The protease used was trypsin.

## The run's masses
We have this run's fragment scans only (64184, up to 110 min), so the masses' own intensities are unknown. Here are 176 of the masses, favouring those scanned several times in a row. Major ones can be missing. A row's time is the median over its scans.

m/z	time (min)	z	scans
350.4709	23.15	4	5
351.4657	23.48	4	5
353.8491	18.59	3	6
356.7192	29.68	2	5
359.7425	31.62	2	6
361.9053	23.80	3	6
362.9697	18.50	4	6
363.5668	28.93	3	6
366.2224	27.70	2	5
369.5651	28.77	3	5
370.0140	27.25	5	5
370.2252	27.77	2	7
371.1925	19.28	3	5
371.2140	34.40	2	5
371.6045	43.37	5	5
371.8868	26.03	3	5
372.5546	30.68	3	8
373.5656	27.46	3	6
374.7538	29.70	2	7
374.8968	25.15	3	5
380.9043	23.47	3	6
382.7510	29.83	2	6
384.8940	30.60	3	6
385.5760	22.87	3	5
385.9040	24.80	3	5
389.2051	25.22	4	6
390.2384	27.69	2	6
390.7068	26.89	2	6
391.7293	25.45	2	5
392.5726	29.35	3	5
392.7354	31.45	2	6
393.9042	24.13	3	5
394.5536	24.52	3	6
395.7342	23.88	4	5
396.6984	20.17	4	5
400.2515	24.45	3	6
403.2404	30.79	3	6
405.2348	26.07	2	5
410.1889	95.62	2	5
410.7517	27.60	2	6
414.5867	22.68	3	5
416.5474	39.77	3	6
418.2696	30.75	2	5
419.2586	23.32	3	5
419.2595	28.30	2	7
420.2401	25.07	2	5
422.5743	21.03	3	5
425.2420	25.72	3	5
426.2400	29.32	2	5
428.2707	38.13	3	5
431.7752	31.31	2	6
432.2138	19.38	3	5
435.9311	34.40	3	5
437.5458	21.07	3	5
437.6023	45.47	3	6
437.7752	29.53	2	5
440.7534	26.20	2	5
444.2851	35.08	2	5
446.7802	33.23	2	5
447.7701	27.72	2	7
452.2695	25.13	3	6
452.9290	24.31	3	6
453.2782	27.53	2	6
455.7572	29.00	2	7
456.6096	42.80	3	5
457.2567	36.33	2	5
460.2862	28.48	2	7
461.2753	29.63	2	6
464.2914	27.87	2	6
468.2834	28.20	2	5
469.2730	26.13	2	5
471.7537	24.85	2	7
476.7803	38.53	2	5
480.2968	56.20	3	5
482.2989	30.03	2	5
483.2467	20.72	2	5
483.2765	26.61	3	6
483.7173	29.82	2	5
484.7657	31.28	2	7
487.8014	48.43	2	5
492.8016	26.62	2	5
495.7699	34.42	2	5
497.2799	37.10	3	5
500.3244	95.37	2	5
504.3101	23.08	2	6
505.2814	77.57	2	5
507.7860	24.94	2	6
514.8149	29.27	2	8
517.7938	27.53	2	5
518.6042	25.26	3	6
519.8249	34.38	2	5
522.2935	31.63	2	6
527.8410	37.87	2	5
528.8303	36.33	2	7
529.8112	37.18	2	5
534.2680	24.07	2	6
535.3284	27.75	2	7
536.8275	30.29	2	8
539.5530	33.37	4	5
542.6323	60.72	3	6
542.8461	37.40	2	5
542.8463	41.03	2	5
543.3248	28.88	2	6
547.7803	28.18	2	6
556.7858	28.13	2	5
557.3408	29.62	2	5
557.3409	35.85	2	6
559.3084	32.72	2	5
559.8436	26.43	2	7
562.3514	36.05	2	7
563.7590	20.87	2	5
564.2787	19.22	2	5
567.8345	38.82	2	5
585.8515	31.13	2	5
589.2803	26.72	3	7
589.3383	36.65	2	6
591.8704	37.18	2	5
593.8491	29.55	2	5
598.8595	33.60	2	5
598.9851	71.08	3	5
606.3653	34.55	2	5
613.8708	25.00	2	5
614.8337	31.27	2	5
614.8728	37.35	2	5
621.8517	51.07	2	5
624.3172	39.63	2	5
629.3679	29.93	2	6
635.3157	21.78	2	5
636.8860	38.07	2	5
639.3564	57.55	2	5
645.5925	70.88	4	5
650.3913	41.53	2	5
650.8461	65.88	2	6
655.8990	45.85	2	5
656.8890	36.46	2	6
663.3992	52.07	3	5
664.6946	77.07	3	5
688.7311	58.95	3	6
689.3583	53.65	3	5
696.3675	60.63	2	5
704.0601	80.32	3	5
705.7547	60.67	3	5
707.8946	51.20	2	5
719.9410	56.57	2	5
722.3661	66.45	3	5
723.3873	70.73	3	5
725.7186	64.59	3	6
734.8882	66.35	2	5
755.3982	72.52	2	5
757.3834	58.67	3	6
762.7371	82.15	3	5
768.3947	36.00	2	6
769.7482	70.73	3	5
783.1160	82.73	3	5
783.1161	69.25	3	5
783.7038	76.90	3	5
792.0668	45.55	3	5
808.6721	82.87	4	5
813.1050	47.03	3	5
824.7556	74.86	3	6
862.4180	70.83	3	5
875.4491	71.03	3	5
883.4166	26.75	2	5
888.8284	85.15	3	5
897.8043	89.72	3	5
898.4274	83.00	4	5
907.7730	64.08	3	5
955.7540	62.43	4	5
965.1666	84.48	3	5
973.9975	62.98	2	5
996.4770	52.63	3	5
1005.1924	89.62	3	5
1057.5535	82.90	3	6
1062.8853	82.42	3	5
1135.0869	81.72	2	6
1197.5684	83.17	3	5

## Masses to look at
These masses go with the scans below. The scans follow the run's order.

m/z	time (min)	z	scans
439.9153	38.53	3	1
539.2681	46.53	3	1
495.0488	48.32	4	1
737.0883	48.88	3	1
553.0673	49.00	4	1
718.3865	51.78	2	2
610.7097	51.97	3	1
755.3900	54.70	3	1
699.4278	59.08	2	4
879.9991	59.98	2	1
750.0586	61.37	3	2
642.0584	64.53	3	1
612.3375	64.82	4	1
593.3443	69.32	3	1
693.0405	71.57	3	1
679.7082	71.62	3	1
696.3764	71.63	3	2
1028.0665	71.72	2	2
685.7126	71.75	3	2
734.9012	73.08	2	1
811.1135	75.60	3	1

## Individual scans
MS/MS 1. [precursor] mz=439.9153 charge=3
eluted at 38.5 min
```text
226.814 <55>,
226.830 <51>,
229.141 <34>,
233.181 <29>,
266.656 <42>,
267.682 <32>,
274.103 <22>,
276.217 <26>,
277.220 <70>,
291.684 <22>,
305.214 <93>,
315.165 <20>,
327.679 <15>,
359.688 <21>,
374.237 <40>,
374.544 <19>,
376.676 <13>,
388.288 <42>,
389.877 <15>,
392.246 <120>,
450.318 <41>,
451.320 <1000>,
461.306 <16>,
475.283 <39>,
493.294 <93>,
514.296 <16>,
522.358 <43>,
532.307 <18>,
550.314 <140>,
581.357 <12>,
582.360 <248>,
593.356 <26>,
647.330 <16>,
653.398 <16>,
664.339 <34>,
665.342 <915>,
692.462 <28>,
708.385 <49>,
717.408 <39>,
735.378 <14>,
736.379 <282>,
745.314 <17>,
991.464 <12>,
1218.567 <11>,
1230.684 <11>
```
Ions assigned:
274.103  TGD internal
291.684  y2^2
305.214  whole tag
392.246  b1
451.320  y1
475.283  b2-H2O
493.294  b2
532.307  b3-H2O
550.314  b3
582.360  y2
647.330  b4-H2O
653.398  y3
665.342  b4
708.385  a5
736.379  b5
Rank 1: (tmtpro)-STGDAMK(tmtpro)
Probability correct: 98%

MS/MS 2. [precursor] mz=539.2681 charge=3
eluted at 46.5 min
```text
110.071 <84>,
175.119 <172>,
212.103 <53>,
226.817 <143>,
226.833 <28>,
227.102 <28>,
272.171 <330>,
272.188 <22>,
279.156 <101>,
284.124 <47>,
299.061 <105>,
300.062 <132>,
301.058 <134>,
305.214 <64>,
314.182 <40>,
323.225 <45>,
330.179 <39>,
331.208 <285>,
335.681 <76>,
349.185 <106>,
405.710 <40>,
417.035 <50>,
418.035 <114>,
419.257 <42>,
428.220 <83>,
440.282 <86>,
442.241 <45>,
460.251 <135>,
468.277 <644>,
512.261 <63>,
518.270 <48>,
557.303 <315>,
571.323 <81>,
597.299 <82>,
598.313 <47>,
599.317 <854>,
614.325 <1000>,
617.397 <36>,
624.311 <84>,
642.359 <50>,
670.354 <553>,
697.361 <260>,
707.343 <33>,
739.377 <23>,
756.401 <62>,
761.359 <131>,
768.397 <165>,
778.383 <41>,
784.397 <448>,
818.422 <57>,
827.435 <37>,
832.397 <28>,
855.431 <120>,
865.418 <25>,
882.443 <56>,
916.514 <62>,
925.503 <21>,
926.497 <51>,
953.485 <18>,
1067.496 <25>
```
Ions assigned:
175.119  y1
227.102  PE internal
279.156  y5^2
284.124  GPE internal
305.214  whole tag
314.182  y3-NH3
331.208  y3
440.282  a1
442.241  y4-H2O
460.251  y4
468.277  b1
557.303  y5
571.323  a2
597.299  y6-NH3
599.317  b2
614.325  y6
642.359  a3
670.354  b3
697.361  y7-CH4SO
756.401  a4
761.359  y7
768.397  y8-CH4SO
784.397  b4
827.435  a5
832.397  y8
855.431  b5
882.443  y9-CH4SO
Rank 1: (tmtpro)-YMANAM(ox)GPEGVR
Probability correct: 99%

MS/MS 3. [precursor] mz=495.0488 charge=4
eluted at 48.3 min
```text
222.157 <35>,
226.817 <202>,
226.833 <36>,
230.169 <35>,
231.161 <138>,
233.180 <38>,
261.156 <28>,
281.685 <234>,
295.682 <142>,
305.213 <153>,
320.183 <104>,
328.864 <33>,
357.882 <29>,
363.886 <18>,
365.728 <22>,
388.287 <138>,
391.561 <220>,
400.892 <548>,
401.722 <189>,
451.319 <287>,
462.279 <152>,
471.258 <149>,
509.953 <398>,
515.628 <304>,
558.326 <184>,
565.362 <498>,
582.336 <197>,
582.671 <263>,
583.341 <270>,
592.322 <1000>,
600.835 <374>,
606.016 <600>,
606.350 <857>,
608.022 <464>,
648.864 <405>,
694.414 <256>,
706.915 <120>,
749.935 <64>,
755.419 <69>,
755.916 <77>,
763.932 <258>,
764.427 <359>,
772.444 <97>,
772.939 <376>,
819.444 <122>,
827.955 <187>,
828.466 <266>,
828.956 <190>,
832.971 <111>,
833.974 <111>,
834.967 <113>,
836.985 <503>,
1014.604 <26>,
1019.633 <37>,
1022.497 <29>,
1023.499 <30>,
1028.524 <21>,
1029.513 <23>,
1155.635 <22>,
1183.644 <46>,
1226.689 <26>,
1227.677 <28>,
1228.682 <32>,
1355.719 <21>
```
Ions assigned:
231.161  b1^2
295.682  b2^2
305.213  whole tag
320.183  b5^3
357.882  b6^3
400.892  b7^3
401.722  b4^2
451.319  y1
471.258  b5-NH3^2
565.362  y2
592.322  b7-NH3^2
600.835  b7^2
648.864  b8-NH3^2
694.414  y9^2
706.915  b9^2
749.935  y10-H2O^2
755.419  b10-NH3^2
755.916  b10-NH3^2 isotope
763.932  b10^2
1019.633  y6
1183.644  b7-NH3
Rank 1: (tmtpro)-REPDRIEIVNK(tmtpro)
Probability correct: 99%

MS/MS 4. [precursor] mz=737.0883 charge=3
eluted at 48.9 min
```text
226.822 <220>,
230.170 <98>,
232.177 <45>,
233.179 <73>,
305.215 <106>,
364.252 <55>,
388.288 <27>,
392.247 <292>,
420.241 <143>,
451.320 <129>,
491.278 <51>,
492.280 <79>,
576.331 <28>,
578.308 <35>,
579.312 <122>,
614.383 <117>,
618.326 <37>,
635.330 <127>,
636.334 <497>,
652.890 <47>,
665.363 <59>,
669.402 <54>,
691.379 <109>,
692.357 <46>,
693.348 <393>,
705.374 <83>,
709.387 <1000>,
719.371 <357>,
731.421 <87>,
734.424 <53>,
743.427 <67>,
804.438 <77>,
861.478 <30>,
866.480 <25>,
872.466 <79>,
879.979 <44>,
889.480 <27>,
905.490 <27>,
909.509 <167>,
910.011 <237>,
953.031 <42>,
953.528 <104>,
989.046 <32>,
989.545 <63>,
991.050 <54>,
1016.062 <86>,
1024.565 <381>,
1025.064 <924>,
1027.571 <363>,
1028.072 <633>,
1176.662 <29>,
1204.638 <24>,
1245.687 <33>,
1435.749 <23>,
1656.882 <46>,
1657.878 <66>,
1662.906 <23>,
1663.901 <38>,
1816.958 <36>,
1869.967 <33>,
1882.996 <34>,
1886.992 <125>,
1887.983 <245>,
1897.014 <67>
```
Ions assigned:
305.215  whole tag
364.252  a1
392.247  b1
451.320  y1
576.331  b3
614.383  y2
652.890  y5^2
669.402  b7^2
705.374  b4
743.427  y3
804.438  b5
872.466  y4
879.979  b10^2
905.490  b6
909.509  y10^2
910.011  y10^2 isotope
Rank 1: (tmtpro)-SPSEVTK(tmtpro)EEYK(tmtpro)
Probability correct: 99%

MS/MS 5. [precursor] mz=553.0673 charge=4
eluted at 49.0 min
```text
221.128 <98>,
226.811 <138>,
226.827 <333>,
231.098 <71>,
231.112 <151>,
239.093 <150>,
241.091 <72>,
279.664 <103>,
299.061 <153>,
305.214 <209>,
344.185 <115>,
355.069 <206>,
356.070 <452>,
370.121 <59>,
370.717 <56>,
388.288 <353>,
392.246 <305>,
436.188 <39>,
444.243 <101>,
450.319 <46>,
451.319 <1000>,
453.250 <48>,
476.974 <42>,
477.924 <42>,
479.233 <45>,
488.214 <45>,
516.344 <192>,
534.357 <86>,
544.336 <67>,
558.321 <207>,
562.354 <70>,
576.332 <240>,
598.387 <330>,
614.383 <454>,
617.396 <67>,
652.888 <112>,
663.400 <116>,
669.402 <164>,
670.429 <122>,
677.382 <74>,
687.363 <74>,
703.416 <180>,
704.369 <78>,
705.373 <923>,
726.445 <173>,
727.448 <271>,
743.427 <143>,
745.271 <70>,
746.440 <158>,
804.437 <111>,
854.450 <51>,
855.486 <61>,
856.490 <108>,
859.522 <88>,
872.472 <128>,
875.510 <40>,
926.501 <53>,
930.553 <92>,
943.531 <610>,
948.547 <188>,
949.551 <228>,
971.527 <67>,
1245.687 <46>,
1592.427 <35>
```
Same neutral mass as scan 4, in a different charge state and at about the same time. The peaks in common include that scan's b4, b5, b7^2, y1, y2, y3, y4 and y5^2.
Ions assigned:
305.214  whole tag
392.246  b1
451.319  y1
558.321  b3-H2O
576.332  b3
614.383  y2
652.888  y5^2
663.400  TK(tmtpro)E internal
669.402  b7^2
677.382  a4
687.363  b4-H2O
703.416  y6^2
705.373  b4
743.427  y3
804.437  b5
854.450  y4-H2O
872.472  y4
Rank 1: (tmtpro)-SPSEVTK(tmtpro)EEYK(tmtpro)
Probability correct: 99%

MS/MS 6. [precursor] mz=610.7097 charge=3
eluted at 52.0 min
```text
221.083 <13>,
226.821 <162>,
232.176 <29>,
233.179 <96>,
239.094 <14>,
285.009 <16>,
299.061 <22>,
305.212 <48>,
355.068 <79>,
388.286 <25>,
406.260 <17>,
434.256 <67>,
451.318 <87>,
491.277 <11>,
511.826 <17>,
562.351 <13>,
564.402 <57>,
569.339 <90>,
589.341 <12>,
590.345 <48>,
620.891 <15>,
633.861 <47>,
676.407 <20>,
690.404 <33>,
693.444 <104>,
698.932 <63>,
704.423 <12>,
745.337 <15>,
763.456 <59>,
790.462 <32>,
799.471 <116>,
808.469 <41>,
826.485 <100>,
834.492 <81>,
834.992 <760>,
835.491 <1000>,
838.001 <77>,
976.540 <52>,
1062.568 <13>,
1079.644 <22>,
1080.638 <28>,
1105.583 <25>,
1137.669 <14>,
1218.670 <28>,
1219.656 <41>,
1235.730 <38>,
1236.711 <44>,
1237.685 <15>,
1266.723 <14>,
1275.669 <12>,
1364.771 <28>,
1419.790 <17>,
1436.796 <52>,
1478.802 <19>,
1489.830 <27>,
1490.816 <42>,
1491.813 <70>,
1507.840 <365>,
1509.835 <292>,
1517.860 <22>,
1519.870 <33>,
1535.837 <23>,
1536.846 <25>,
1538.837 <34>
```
Ions assigned:
305.212  whole tag
406.260  a1
434.256  b1
451.318  y1
491.277  b2
511.826  b4^2
562.351  a3
564.402  y2
569.339  b5^2
590.345  b3
620.891  y5^2
633.861  b6^2
690.404  b7^2
693.444  y3
698.932  y7^2
790.462  y4-H2O
808.469  y4
1137.669  b5
1266.723  b6
Rank 1: (tmtpro)-EGVK(tmtpro)DELK(tmtpro)
Probability correct: 99%

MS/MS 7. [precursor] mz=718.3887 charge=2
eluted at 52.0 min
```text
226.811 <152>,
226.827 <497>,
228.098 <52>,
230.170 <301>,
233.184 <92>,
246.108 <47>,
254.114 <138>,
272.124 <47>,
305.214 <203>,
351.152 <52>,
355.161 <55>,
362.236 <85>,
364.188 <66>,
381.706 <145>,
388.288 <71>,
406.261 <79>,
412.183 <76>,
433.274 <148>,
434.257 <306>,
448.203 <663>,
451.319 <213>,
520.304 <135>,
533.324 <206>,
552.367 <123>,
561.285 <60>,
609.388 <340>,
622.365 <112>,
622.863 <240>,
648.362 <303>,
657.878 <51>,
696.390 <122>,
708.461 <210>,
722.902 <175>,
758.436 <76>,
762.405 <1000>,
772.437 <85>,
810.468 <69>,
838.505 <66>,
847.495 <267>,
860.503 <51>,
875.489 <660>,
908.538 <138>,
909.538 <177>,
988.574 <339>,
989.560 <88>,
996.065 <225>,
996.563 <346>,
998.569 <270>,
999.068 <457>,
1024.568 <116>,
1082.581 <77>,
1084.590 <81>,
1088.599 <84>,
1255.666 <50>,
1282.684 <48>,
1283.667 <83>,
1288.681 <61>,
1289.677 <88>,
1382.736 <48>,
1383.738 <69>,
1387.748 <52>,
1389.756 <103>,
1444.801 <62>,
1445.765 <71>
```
Ions assigned:
246.108  y3-H2O
254.114  PSS-H2O internal
272.124  PSS internal
305.214  whole tag
351.152  y4
362.236  b1
433.274  b2
448.203  y5
520.304  b3
561.285  y6
648.362  b4
762.405  b5
847.495  a6
875.489  b6
988.574  b7
Rank 1: (tmtpro)-GASQNIIPSSTG
Probability correct: 99%

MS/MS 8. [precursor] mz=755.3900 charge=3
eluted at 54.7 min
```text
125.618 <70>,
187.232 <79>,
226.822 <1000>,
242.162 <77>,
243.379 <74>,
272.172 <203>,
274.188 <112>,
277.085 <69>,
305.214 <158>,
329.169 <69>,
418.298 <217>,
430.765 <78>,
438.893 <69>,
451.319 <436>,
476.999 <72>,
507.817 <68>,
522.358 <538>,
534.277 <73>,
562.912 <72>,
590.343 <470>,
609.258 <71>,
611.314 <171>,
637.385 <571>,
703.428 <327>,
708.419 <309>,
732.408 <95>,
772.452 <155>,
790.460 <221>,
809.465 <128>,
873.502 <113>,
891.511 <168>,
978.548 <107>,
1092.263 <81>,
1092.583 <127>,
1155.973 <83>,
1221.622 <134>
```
Ions assigned:
277.085  EM(ox) internal
305.214  whole tag
418.298  b1
451.319  y1
522.358  y2
590.343  b3
637.385  y3
703.428  b4
708.419  y4
772.452  b5-H2O
790.460  b5
809.465  y5
873.502  b6-H2O
891.511  b6
978.548  b7
1092.583  b8
1221.622  b9
Rank 1: (tmtpro)-IGDISTSNEM(ox)STADAK(tmtpro)
Probability correct: 99%

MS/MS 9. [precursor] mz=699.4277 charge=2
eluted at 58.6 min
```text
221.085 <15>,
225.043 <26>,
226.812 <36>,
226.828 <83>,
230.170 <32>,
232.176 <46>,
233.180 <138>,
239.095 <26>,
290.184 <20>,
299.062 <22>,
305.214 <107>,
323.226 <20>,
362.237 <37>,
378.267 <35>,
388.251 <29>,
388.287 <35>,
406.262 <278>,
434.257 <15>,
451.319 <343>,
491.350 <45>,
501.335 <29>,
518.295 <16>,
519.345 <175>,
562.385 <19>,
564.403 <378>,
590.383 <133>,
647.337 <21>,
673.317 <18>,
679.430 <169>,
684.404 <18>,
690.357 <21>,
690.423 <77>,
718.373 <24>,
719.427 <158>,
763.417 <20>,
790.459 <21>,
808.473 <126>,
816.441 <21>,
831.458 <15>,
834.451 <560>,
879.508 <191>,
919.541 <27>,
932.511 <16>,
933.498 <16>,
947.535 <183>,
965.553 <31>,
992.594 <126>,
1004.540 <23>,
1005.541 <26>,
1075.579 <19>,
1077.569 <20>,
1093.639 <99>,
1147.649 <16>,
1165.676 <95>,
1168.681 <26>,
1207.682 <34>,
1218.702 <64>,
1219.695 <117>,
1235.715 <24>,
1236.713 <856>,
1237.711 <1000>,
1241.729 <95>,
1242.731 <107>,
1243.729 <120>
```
Ions assigned:
305.214  whole tag
378.267  a1
406.262  b1
451.319  y1
491.350  a2
501.335  b2-H2O
519.345  b2
562.385  a3
564.403  y2
590.383  b3
679.430  y3
690.423  precursor-H2O^2
719.427  b4
790.459  y4-H2O
808.473  y4
816.441  b5-H2O
834.451  b5
879.508  y5
919.541  a6
947.535  b6
992.594  y6
Rank 1: (tmtpro)-TIAEDIK(tmtpro)
Probability correct: 99%

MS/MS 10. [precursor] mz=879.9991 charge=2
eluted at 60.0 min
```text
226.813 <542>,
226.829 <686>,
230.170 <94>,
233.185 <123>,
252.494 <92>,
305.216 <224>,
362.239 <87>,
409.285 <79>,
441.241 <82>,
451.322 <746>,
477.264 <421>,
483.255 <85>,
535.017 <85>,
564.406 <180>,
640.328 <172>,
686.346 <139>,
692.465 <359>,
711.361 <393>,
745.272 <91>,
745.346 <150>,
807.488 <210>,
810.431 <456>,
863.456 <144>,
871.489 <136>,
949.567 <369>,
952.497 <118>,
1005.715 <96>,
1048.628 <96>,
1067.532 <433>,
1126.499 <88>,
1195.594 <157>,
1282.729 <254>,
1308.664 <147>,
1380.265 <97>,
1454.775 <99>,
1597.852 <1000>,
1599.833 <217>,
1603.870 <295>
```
Ions assigned:
305.216  whole tag
362.239  b1
451.322  y1
477.264  b2
564.406  y2
640.328  b3
692.465  y3
711.361  b4
807.488  y4
810.431  b5
863.456  b6-H2O
871.489  precursor-NH3^2
949.567  y6
952.497  b7
1048.628  y7
1067.532  b8
1195.594  b9
1282.729  y9
1308.664  b10
Rank 1: (tmtpro)-GDYAVAADQLK(tmtpro)
Probability correct: 99%

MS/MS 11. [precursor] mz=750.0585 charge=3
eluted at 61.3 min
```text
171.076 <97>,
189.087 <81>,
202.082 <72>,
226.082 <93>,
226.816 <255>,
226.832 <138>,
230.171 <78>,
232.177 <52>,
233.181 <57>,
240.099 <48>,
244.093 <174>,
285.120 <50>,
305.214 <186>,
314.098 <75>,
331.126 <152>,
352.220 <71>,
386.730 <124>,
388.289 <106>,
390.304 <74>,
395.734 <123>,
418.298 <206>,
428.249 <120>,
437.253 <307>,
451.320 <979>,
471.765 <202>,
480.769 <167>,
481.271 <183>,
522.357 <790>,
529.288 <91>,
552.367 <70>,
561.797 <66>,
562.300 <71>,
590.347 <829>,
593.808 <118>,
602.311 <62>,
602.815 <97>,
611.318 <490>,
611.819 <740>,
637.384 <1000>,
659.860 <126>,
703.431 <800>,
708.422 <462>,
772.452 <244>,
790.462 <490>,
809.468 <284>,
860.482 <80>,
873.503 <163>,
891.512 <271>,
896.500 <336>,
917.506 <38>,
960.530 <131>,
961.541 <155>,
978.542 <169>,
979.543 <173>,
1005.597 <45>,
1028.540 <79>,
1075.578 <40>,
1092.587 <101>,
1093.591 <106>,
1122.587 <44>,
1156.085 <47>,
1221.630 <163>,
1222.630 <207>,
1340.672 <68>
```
Against scan 8, this peptide measures about 15.99 Da lighter. Recurring here: scan 8's b7, b8, b9, y1, y2, y3, y4 and y5.
Ions assigned:
171.076  ST-H2O internal
189.087  ST internal
202.082  SN internal
226.082  NE-H2O internal
244.093  NE internal
305.214  whole tag
331.126  SNE internal
390.304  a1
418.298  b1
451.320  y1
522.357  y2
590.347  b3
637.384  y3
703.431  b4
708.422  y4
772.452  b5-H2O
790.462  b5
809.468  y5
873.503  b6-H2O
891.512  b6
896.500  y6
960.530  b7-H2O
961.541  b7-H2O isotope
978.542  b7
979.543  b7 isotope
1092.587  b8
1093.591  b8 isotope
1221.630  b9
1222.630  b9 isotope
Rank 1: (tmtpro)-IGDISTSNEMSTADAK(tmtpro)
Probability correct: 99%

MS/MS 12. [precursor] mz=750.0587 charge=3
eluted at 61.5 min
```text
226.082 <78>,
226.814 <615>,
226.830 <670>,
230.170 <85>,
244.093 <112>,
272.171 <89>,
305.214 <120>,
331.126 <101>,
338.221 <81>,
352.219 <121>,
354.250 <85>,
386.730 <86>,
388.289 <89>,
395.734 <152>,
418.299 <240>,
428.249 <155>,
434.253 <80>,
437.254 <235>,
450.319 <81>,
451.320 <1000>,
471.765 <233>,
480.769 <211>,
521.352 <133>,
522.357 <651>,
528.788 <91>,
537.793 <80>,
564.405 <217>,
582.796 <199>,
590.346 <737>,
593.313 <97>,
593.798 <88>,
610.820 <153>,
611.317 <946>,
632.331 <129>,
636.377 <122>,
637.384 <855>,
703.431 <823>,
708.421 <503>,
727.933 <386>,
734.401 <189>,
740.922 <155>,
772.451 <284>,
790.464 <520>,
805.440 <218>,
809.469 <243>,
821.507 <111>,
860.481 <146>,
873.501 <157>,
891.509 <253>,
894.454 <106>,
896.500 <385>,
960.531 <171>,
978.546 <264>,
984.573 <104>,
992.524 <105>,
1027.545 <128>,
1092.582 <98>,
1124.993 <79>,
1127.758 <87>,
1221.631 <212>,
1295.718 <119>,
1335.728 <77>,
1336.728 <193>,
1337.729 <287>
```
The same precursor as scan 11 and at about the same time. Shared peaks include scan 11's b8, b9, y1, y2, y3, y4, y5 and y6.
Ions assigned:
226.082  NE-H2O internal
244.093  NE internal
305.214  whole tag
331.126  SNE internal
418.299  b1
451.320  y1
522.357  y2
590.346  b3
637.384  y3
703.431  b4
708.421  y4
772.451  b5-H2O
790.464  b5
809.469  y5
873.501  b6-H2O
891.509  b6
896.500  y6
960.531  b7-H2O
978.546  b7
1027.545  y7
1092.582  b8
1221.631  b9
Rank 1: (tmtpro)-IGDISTSNEMSTADAK(tmtpro)
Probability correct: 99%

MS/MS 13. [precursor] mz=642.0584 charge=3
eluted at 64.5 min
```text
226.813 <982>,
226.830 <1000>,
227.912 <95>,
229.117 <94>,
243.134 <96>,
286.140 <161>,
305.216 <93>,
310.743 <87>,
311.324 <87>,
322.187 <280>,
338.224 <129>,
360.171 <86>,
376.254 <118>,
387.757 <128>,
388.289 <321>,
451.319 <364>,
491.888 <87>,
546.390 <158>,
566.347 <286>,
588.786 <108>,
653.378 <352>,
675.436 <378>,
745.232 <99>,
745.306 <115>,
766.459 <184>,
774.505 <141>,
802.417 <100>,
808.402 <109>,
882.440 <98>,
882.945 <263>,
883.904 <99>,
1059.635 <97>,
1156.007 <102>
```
Ions assigned:
286.140  VGE internal
305.216  whole tag
338.224  b3^2
387.757  b4^2
451.319  y1
546.390  b2
566.347  y2
653.378  y3
675.436  b3
766.459  y4
774.505  b4
1059.635  b7
Rank 1: K(tmtpro)IEVVGEVISDK(tmtpro)
Probability correct: 90%
Could also be: (tmtpro)-KIEVVGEVISDK(tmtpro) (confidence 10%)
The fragments leave the site open.

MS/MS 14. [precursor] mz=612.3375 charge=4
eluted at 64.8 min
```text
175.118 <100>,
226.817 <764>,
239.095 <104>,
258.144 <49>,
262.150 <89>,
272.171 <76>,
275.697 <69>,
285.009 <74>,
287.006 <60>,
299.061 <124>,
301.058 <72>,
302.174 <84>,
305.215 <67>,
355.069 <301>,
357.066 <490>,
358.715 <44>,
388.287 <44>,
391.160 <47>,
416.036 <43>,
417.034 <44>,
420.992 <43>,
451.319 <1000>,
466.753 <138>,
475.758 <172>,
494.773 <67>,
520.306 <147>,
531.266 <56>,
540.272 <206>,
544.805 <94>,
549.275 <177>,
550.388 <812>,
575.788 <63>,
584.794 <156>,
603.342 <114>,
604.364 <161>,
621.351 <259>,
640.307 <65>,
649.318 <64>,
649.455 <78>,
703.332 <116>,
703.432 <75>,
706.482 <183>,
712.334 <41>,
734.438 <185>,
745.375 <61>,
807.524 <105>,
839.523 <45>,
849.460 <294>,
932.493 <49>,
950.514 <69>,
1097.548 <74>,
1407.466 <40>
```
Ions assigned:
258.144  VTG internal
275.697  y2^2
305.215  whole tag
451.319  y1
520.306  b2
550.388  y2
603.342  b3-H2O
621.351  b3
649.455  y3
706.482  y4
734.438  b4
807.524  y5
849.460  b5
932.493  b6-H2O
950.514  b6
1097.548  b7
Rank 1: (tmtpro)-SQTLDTM(ox)AEGSVVTGVVK(tmtpro)
Probability correct: 99%

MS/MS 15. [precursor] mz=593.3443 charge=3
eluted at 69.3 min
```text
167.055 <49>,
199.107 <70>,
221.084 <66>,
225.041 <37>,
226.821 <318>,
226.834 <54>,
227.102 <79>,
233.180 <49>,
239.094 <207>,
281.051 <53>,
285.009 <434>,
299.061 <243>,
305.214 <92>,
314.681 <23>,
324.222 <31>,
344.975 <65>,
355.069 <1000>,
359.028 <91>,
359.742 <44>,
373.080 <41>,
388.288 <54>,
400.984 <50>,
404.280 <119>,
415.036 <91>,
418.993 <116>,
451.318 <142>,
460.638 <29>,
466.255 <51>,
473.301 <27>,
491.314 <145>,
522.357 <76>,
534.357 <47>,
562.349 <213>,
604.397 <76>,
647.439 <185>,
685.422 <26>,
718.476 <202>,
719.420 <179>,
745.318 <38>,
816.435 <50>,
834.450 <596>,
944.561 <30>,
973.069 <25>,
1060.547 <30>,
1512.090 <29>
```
Ions assigned:
305.214  whole tag
324.222  y3^2
359.742  y4^2
404.280  b1
451.318  y1
473.301  b2-H2O
491.314  b2
534.357  y2
604.397  b3
647.439  y3
718.476  y4
719.420  b4
816.435  b5-H2O
834.450  b5
944.561  y6
1060.547  b7
Rank 1: (tmtpro)-VSLDDPEALT(-h2o)K(tmtpro)
Probability correct: 90%

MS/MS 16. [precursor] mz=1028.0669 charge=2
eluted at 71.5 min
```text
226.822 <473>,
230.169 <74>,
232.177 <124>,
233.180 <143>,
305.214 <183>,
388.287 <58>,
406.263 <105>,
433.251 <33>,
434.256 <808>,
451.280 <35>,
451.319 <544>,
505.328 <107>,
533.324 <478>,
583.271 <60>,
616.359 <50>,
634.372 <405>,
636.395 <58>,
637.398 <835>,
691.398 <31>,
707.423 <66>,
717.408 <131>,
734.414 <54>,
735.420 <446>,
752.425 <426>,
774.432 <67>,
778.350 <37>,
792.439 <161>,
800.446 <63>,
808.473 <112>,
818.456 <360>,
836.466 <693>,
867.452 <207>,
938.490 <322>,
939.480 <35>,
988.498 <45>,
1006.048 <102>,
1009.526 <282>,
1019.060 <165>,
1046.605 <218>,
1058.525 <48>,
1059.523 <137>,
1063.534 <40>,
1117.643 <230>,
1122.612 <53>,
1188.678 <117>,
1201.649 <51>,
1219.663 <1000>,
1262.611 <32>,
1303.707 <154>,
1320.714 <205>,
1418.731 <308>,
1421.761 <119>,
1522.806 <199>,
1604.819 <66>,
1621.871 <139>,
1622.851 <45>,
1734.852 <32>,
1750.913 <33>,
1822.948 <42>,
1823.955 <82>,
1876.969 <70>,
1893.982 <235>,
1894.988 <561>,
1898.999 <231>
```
Ions assigned:
305.214  whole tag
406.263  a1
434.256  b1
451.319  y1
505.328  a2
533.324  b2
583.271  PLAADD internal
616.359  b3-H2O
634.372  b3
637.398  y2
707.423  a4
717.408  b4-H2O
734.414  y3-H2O
735.420  b4
752.425  y3
808.473  a5
818.456  b5-H2O
836.466  b5
867.452  y4
938.490  y5
1009.526  y6
1019.060  precursor-H2O^2
1046.605  b7
1117.643  b8
1122.612  y7
1188.678  b9
1201.649  y8-H2O
1219.663  y8
1303.707  b10
1320.714  y9
1418.731  b11
1421.761  y10
1522.806  y11
1604.819  b12
1621.871  y12
Rank 1: (tmtpro)-EVTTTPLAADDWK(tmtpro)
Probability correct: 99%

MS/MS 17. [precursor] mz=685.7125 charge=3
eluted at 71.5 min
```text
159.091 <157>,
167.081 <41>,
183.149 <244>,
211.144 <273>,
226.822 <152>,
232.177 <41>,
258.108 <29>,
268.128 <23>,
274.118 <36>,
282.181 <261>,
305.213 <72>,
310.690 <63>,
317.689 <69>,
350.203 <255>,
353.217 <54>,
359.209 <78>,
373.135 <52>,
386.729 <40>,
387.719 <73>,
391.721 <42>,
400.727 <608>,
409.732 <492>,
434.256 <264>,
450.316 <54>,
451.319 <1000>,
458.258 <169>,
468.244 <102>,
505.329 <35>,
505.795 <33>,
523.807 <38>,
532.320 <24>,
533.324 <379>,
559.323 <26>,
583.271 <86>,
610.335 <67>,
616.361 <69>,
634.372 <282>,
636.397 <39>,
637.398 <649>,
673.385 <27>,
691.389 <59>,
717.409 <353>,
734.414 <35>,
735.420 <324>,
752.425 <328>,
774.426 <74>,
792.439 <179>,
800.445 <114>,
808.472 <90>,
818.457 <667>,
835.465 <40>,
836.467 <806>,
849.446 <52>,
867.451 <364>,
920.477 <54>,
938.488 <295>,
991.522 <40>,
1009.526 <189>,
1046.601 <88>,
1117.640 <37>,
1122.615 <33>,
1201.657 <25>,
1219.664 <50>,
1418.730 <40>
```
The same neutral mass as scan 16, at another charge and at about the same time. Shared peaks include scan 16's y1, y2, y3, y4, y5, y6, y7 and y8.
Ions assigned:
159.091  imm W
183.149  PL-CO internal
211.144  PL internal
258.108  AAD internal
282.181  PLA internal
305.213  whole tag
310.690  y2-NH3^2
353.217  PLAA internal
373.135  AADD internal
434.256  b1
451.319  y1
468.244  PLAAD internal
505.329  a2
533.324  b2
583.271  PLAADD internal
610.335  y8^2
616.361  b3-H2O
634.372  b3
637.398  y2
717.409  b4-H2O
734.414  y3-H2O
735.420  b4
752.425  y3
808.472  a5
818.457  b5-H2O
836.467  b5
849.446  y4-H2O
867.451  y4
920.477  y5-H2O
938.488  y5
991.522  y6-H2O
1009.526  y6
1046.601  b7
1117.640  b8
1122.615  y7
1201.657  y8-H2O
1219.664  y8
1418.730  b11
Rank 1: (tmtpro)-EVTTTPLAADDWK(tmtpro)
Probability correct: 99%

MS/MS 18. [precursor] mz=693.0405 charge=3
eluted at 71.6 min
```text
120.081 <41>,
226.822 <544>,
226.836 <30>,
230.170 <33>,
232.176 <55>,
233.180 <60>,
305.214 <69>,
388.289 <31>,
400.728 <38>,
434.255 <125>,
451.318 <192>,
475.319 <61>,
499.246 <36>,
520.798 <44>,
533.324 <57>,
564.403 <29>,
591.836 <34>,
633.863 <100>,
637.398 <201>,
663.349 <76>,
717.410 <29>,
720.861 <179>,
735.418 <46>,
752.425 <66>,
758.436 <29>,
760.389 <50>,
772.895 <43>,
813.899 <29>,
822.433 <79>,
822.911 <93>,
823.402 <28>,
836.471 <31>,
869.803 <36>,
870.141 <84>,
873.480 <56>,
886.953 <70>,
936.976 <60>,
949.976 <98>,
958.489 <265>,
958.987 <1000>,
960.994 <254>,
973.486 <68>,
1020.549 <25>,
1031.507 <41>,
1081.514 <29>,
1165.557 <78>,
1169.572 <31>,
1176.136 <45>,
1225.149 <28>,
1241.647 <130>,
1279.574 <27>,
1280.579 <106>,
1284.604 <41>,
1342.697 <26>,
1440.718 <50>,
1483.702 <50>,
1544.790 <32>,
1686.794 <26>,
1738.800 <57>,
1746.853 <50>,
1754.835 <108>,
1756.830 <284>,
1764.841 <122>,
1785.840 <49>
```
Compared with scan 16, the neutral mass is about 21.98 Da heavier. The peaks in common include scan 16's b1, b2, b4, b5, y1, y2 and y3. Moved by the same mass: scan 16's b11 to 1440.718, y6 to 1031.507, y8 to 1241.647, y9 to 1342.697, y11 to 1544.790.
Ions assigned:
305.214  whole tag
434.255  b1
451.318  y1
533.324  b2
637.398  y2
717.410  b4-H2O
735.418  b4
752.425  y3
772.895  y11^2
822.433  y12^2
836.471  b5
1031.507  y6
1241.647  y8
1342.697  y9
1440.718  b11
1544.790  y11
Rank 1: (tmtpro)-EVTTTPLAADDWK(tmtpro) and a sodium ion in place of a proton (+21.982 Da), position not fixed by the fragments
Probability correct: 90%

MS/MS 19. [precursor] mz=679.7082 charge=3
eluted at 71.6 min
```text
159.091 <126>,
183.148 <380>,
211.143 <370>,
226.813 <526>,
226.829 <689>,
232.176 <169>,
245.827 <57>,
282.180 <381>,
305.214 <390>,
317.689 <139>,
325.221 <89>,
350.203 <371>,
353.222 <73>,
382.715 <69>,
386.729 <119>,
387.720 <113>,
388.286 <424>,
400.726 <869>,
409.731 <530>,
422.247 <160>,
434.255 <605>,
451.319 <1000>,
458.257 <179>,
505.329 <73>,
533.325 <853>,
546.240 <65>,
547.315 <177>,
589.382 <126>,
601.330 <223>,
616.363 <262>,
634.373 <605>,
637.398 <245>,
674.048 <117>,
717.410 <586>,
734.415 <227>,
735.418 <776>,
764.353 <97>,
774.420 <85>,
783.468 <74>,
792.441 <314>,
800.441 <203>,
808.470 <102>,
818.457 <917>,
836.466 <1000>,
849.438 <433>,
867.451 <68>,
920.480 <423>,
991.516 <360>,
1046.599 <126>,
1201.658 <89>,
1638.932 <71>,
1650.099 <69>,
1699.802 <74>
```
Relative to scan 17, the neutral mass is about 18.01 Da lighter. The peaks in common include that scan's b1, b2, b3, b4, b5, b7, y1 and y2. Shifted by that mass: scan 17's y3 to 734.415, y4 to 849.438, y5 to 920.480, y6 to 991.516, y8 to 1201.658.
Ions assigned:
159.091  imm W
183.148  PL-CO internal
211.143  PL internal
282.180  PLA internal
305.214  whole tag
434.255  b1
451.319  y1
505.329  a2
533.325  b2
601.330  y8^2
616.363  b3-H2O
634.373  b3
637.398  y2
717.410  b4-H2O
734.415  y3
735.418  b4
808.470  a5
818.457  b5-H2O
836.466  b5
849.438  y4
920.480  y5
991.516  y6
1046.599  b7
1201.658  y8
Rank 1: (tmtpro)-EVTTTPLAADD(-h2o)WK(tmtpro)
Probability correct: 85%

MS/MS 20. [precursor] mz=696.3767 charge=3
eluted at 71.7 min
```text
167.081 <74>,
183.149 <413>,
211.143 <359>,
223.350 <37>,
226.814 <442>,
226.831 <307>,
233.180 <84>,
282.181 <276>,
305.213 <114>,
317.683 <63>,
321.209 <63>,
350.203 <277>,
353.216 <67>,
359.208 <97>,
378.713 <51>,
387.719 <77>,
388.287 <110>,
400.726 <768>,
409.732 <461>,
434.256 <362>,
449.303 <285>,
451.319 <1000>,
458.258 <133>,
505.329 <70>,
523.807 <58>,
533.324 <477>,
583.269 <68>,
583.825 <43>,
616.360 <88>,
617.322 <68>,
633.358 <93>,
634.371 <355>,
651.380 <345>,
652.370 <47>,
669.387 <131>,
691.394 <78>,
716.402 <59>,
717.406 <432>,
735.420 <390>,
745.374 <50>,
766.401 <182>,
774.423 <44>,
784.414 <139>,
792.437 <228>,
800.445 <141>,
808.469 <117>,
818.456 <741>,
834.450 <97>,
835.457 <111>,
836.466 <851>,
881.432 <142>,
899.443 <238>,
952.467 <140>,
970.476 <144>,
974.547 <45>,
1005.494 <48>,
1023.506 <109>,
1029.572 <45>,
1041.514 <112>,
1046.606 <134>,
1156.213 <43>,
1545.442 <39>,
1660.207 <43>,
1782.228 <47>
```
Compared with scan 16, this peptide measures about 31.99 Da heavier. Recurring here: that scan's b1, b2, b3, b4, b5, b7 and y1. Shifted by that mass: scan 16's y2 to 669.387, y3 to 784.414, y4 to 899.443, y5 to 970.476, y6 to 1041.514.
Ions assigned:
183.149  PL-CO internal
211.143  PL internal
282.181  PLA internal
305.213  whole tag
353.216  PLAA internal
434.256  b1
451.319  y1
505.329  a2
533.324  b2
583.269  PLAADD internal
616.360  b3-H2O
617.322  y8-H2O^2
634.371  b3
651.380  y2-H2O
669.387  y2
717.406  b4-H2O
735.420  b4
766.401  y3-H2O
784.414  y3
808.469  a5
818.456  b5-H2O
836.466  b5
881.432  y4-H2O
899.443  y4
952.467  y5-H2O
970.476  y5
1023.506  y6-H2O
1041.514  y6
1046.606  b7
Rank 1: (tmtpro)-EVTTTPLAADDW(diox)K(tmtpro)
Probability correct: 90%

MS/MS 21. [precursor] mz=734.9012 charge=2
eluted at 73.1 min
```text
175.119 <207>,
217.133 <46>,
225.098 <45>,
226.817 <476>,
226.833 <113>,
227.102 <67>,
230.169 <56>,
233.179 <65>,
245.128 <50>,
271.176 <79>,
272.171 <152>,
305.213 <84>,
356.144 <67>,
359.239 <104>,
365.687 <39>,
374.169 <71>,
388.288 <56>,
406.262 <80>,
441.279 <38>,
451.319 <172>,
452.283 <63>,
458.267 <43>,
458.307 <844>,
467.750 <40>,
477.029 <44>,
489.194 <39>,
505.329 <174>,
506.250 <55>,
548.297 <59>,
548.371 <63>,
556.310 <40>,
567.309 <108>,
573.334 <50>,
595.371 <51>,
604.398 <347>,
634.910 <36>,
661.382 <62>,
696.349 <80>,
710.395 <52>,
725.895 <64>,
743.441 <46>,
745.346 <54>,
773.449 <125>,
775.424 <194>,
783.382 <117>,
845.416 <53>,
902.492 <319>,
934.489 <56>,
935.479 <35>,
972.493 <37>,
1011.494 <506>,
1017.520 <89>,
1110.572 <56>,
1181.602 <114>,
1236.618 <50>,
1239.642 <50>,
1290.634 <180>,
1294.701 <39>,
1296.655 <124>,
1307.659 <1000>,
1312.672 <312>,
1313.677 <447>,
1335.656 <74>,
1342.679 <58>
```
Ions assigned:
175.119  y1
271.176  y2-NH3
305.213  whole tag
359.239  y3
441.279  y4-NH3
452.283  b1
458.307  y4
556.310  y5-NH3
567.309  b2
573.334  y5
696.349  b3
725.895  precursor-H2O^2
773.449  y7
783.382  b4
902.492  y8
1011.494  b6
1017.520  y9
1110.572  b7
1181.602  b8
Rank 1: (tmtpro)-FDESIDVALR
Probability correct: 99%

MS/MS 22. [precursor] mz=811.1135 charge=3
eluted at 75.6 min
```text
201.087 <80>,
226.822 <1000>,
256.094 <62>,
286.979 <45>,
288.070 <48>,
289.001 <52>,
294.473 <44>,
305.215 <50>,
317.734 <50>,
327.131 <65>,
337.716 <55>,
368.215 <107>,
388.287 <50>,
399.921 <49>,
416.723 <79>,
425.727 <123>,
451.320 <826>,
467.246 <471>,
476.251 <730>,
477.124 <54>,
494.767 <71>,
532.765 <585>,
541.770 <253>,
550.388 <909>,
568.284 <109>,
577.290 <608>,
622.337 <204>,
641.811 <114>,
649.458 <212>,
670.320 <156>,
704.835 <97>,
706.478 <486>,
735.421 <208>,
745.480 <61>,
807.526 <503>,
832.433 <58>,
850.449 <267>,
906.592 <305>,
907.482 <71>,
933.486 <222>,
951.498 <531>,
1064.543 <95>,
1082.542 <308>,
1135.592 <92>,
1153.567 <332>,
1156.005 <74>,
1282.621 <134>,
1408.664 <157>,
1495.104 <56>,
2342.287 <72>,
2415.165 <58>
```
Compared with scan 14, this peptide measures about 15.00 Da lighter. The peaks in common include that scan's y1, y2, y3, y4 and y5. Moved by the same mass: scan 14's b7 to 1082.542.
Ions assigned:
201.087  AE internal
305.215  whole tag
451.320  y1
550.388  y2
622.337  b3
649.458  y3
706.478  y4
735.421  b4
807.526  y5
832.433  b5-H2O
850.449  b5
906.592  y6
933.486  b6-H2O
951.498  b6
1082.542  b7
1153.567  b8
1282.621  b9
1408.664  b11-H2O
Rank 1: (tmtpro)-SQ(deam)TLDTMAEGSVVTGVVK(tmtpro)
Probability correct: 95%

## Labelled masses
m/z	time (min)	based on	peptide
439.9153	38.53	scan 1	(tmtpro)-STGDAMK(tmtpro)
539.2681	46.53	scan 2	(tmtpro)-YMANAM(ox)GPEGVR
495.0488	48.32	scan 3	(tmtpro)-REPDRIEIVNK(tmtpro)
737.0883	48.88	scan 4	(tmtpro)-SPSEVTK(tmtpro)EEYK(tmtpro)
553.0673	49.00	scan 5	(tmtpro)-SPSEVTK(tmtpro)EEYK(tmtpro)
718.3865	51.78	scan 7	(tmtpro)-GASQNIIPSSTG
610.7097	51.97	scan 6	(tmtpro)-EGVK(tmtpro)DELK(tmtpro)
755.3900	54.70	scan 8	(tmtpro)-IGDISTSNEM(ox)STADAK(tmtpro)
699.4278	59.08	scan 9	(tmtpro)-TIAEDIK(tmtpro)
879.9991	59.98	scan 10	(tmtpro)-GDYAVAADQLK(tmtpro)
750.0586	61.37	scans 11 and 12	(tmtpro)-IGDISTSNEMSTADAK(tmtpro)
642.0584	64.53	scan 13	K(tmtpro)IEVVGEVISDK(tmtpro) (site uncertain)
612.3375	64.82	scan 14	(tmtpro)-SQTLDTM(ox)AEGSVVTGVVK(tmtpro)
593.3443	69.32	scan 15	(tmtpro)-VSLDDPEALT(-h2o)K(tmtpro)
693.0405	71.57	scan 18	(tmtpro)-EVTTTPLAADDWK(tmtpro) with a sodium ion in place of a proton (+21.982 Da); the site is not settled
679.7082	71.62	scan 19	(tmtpro)-EVTTTPLAADD(-h2o)WK(tmtpro)
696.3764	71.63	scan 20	(tmtpro)-EVTTTPLAADDW(diox)K(tmtpro)
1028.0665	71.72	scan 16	(tmtpro)-EVTTTPLAADDWK(tmtpro)
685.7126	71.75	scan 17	(tmtpro)-EVTTTPLAADDWK(tmtpro)
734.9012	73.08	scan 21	(tmtpro)-FDESIDVALR
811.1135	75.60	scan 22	(tmtpro)-SQ(deam)TLDTMAEGSVVTGVVK(tmtpro)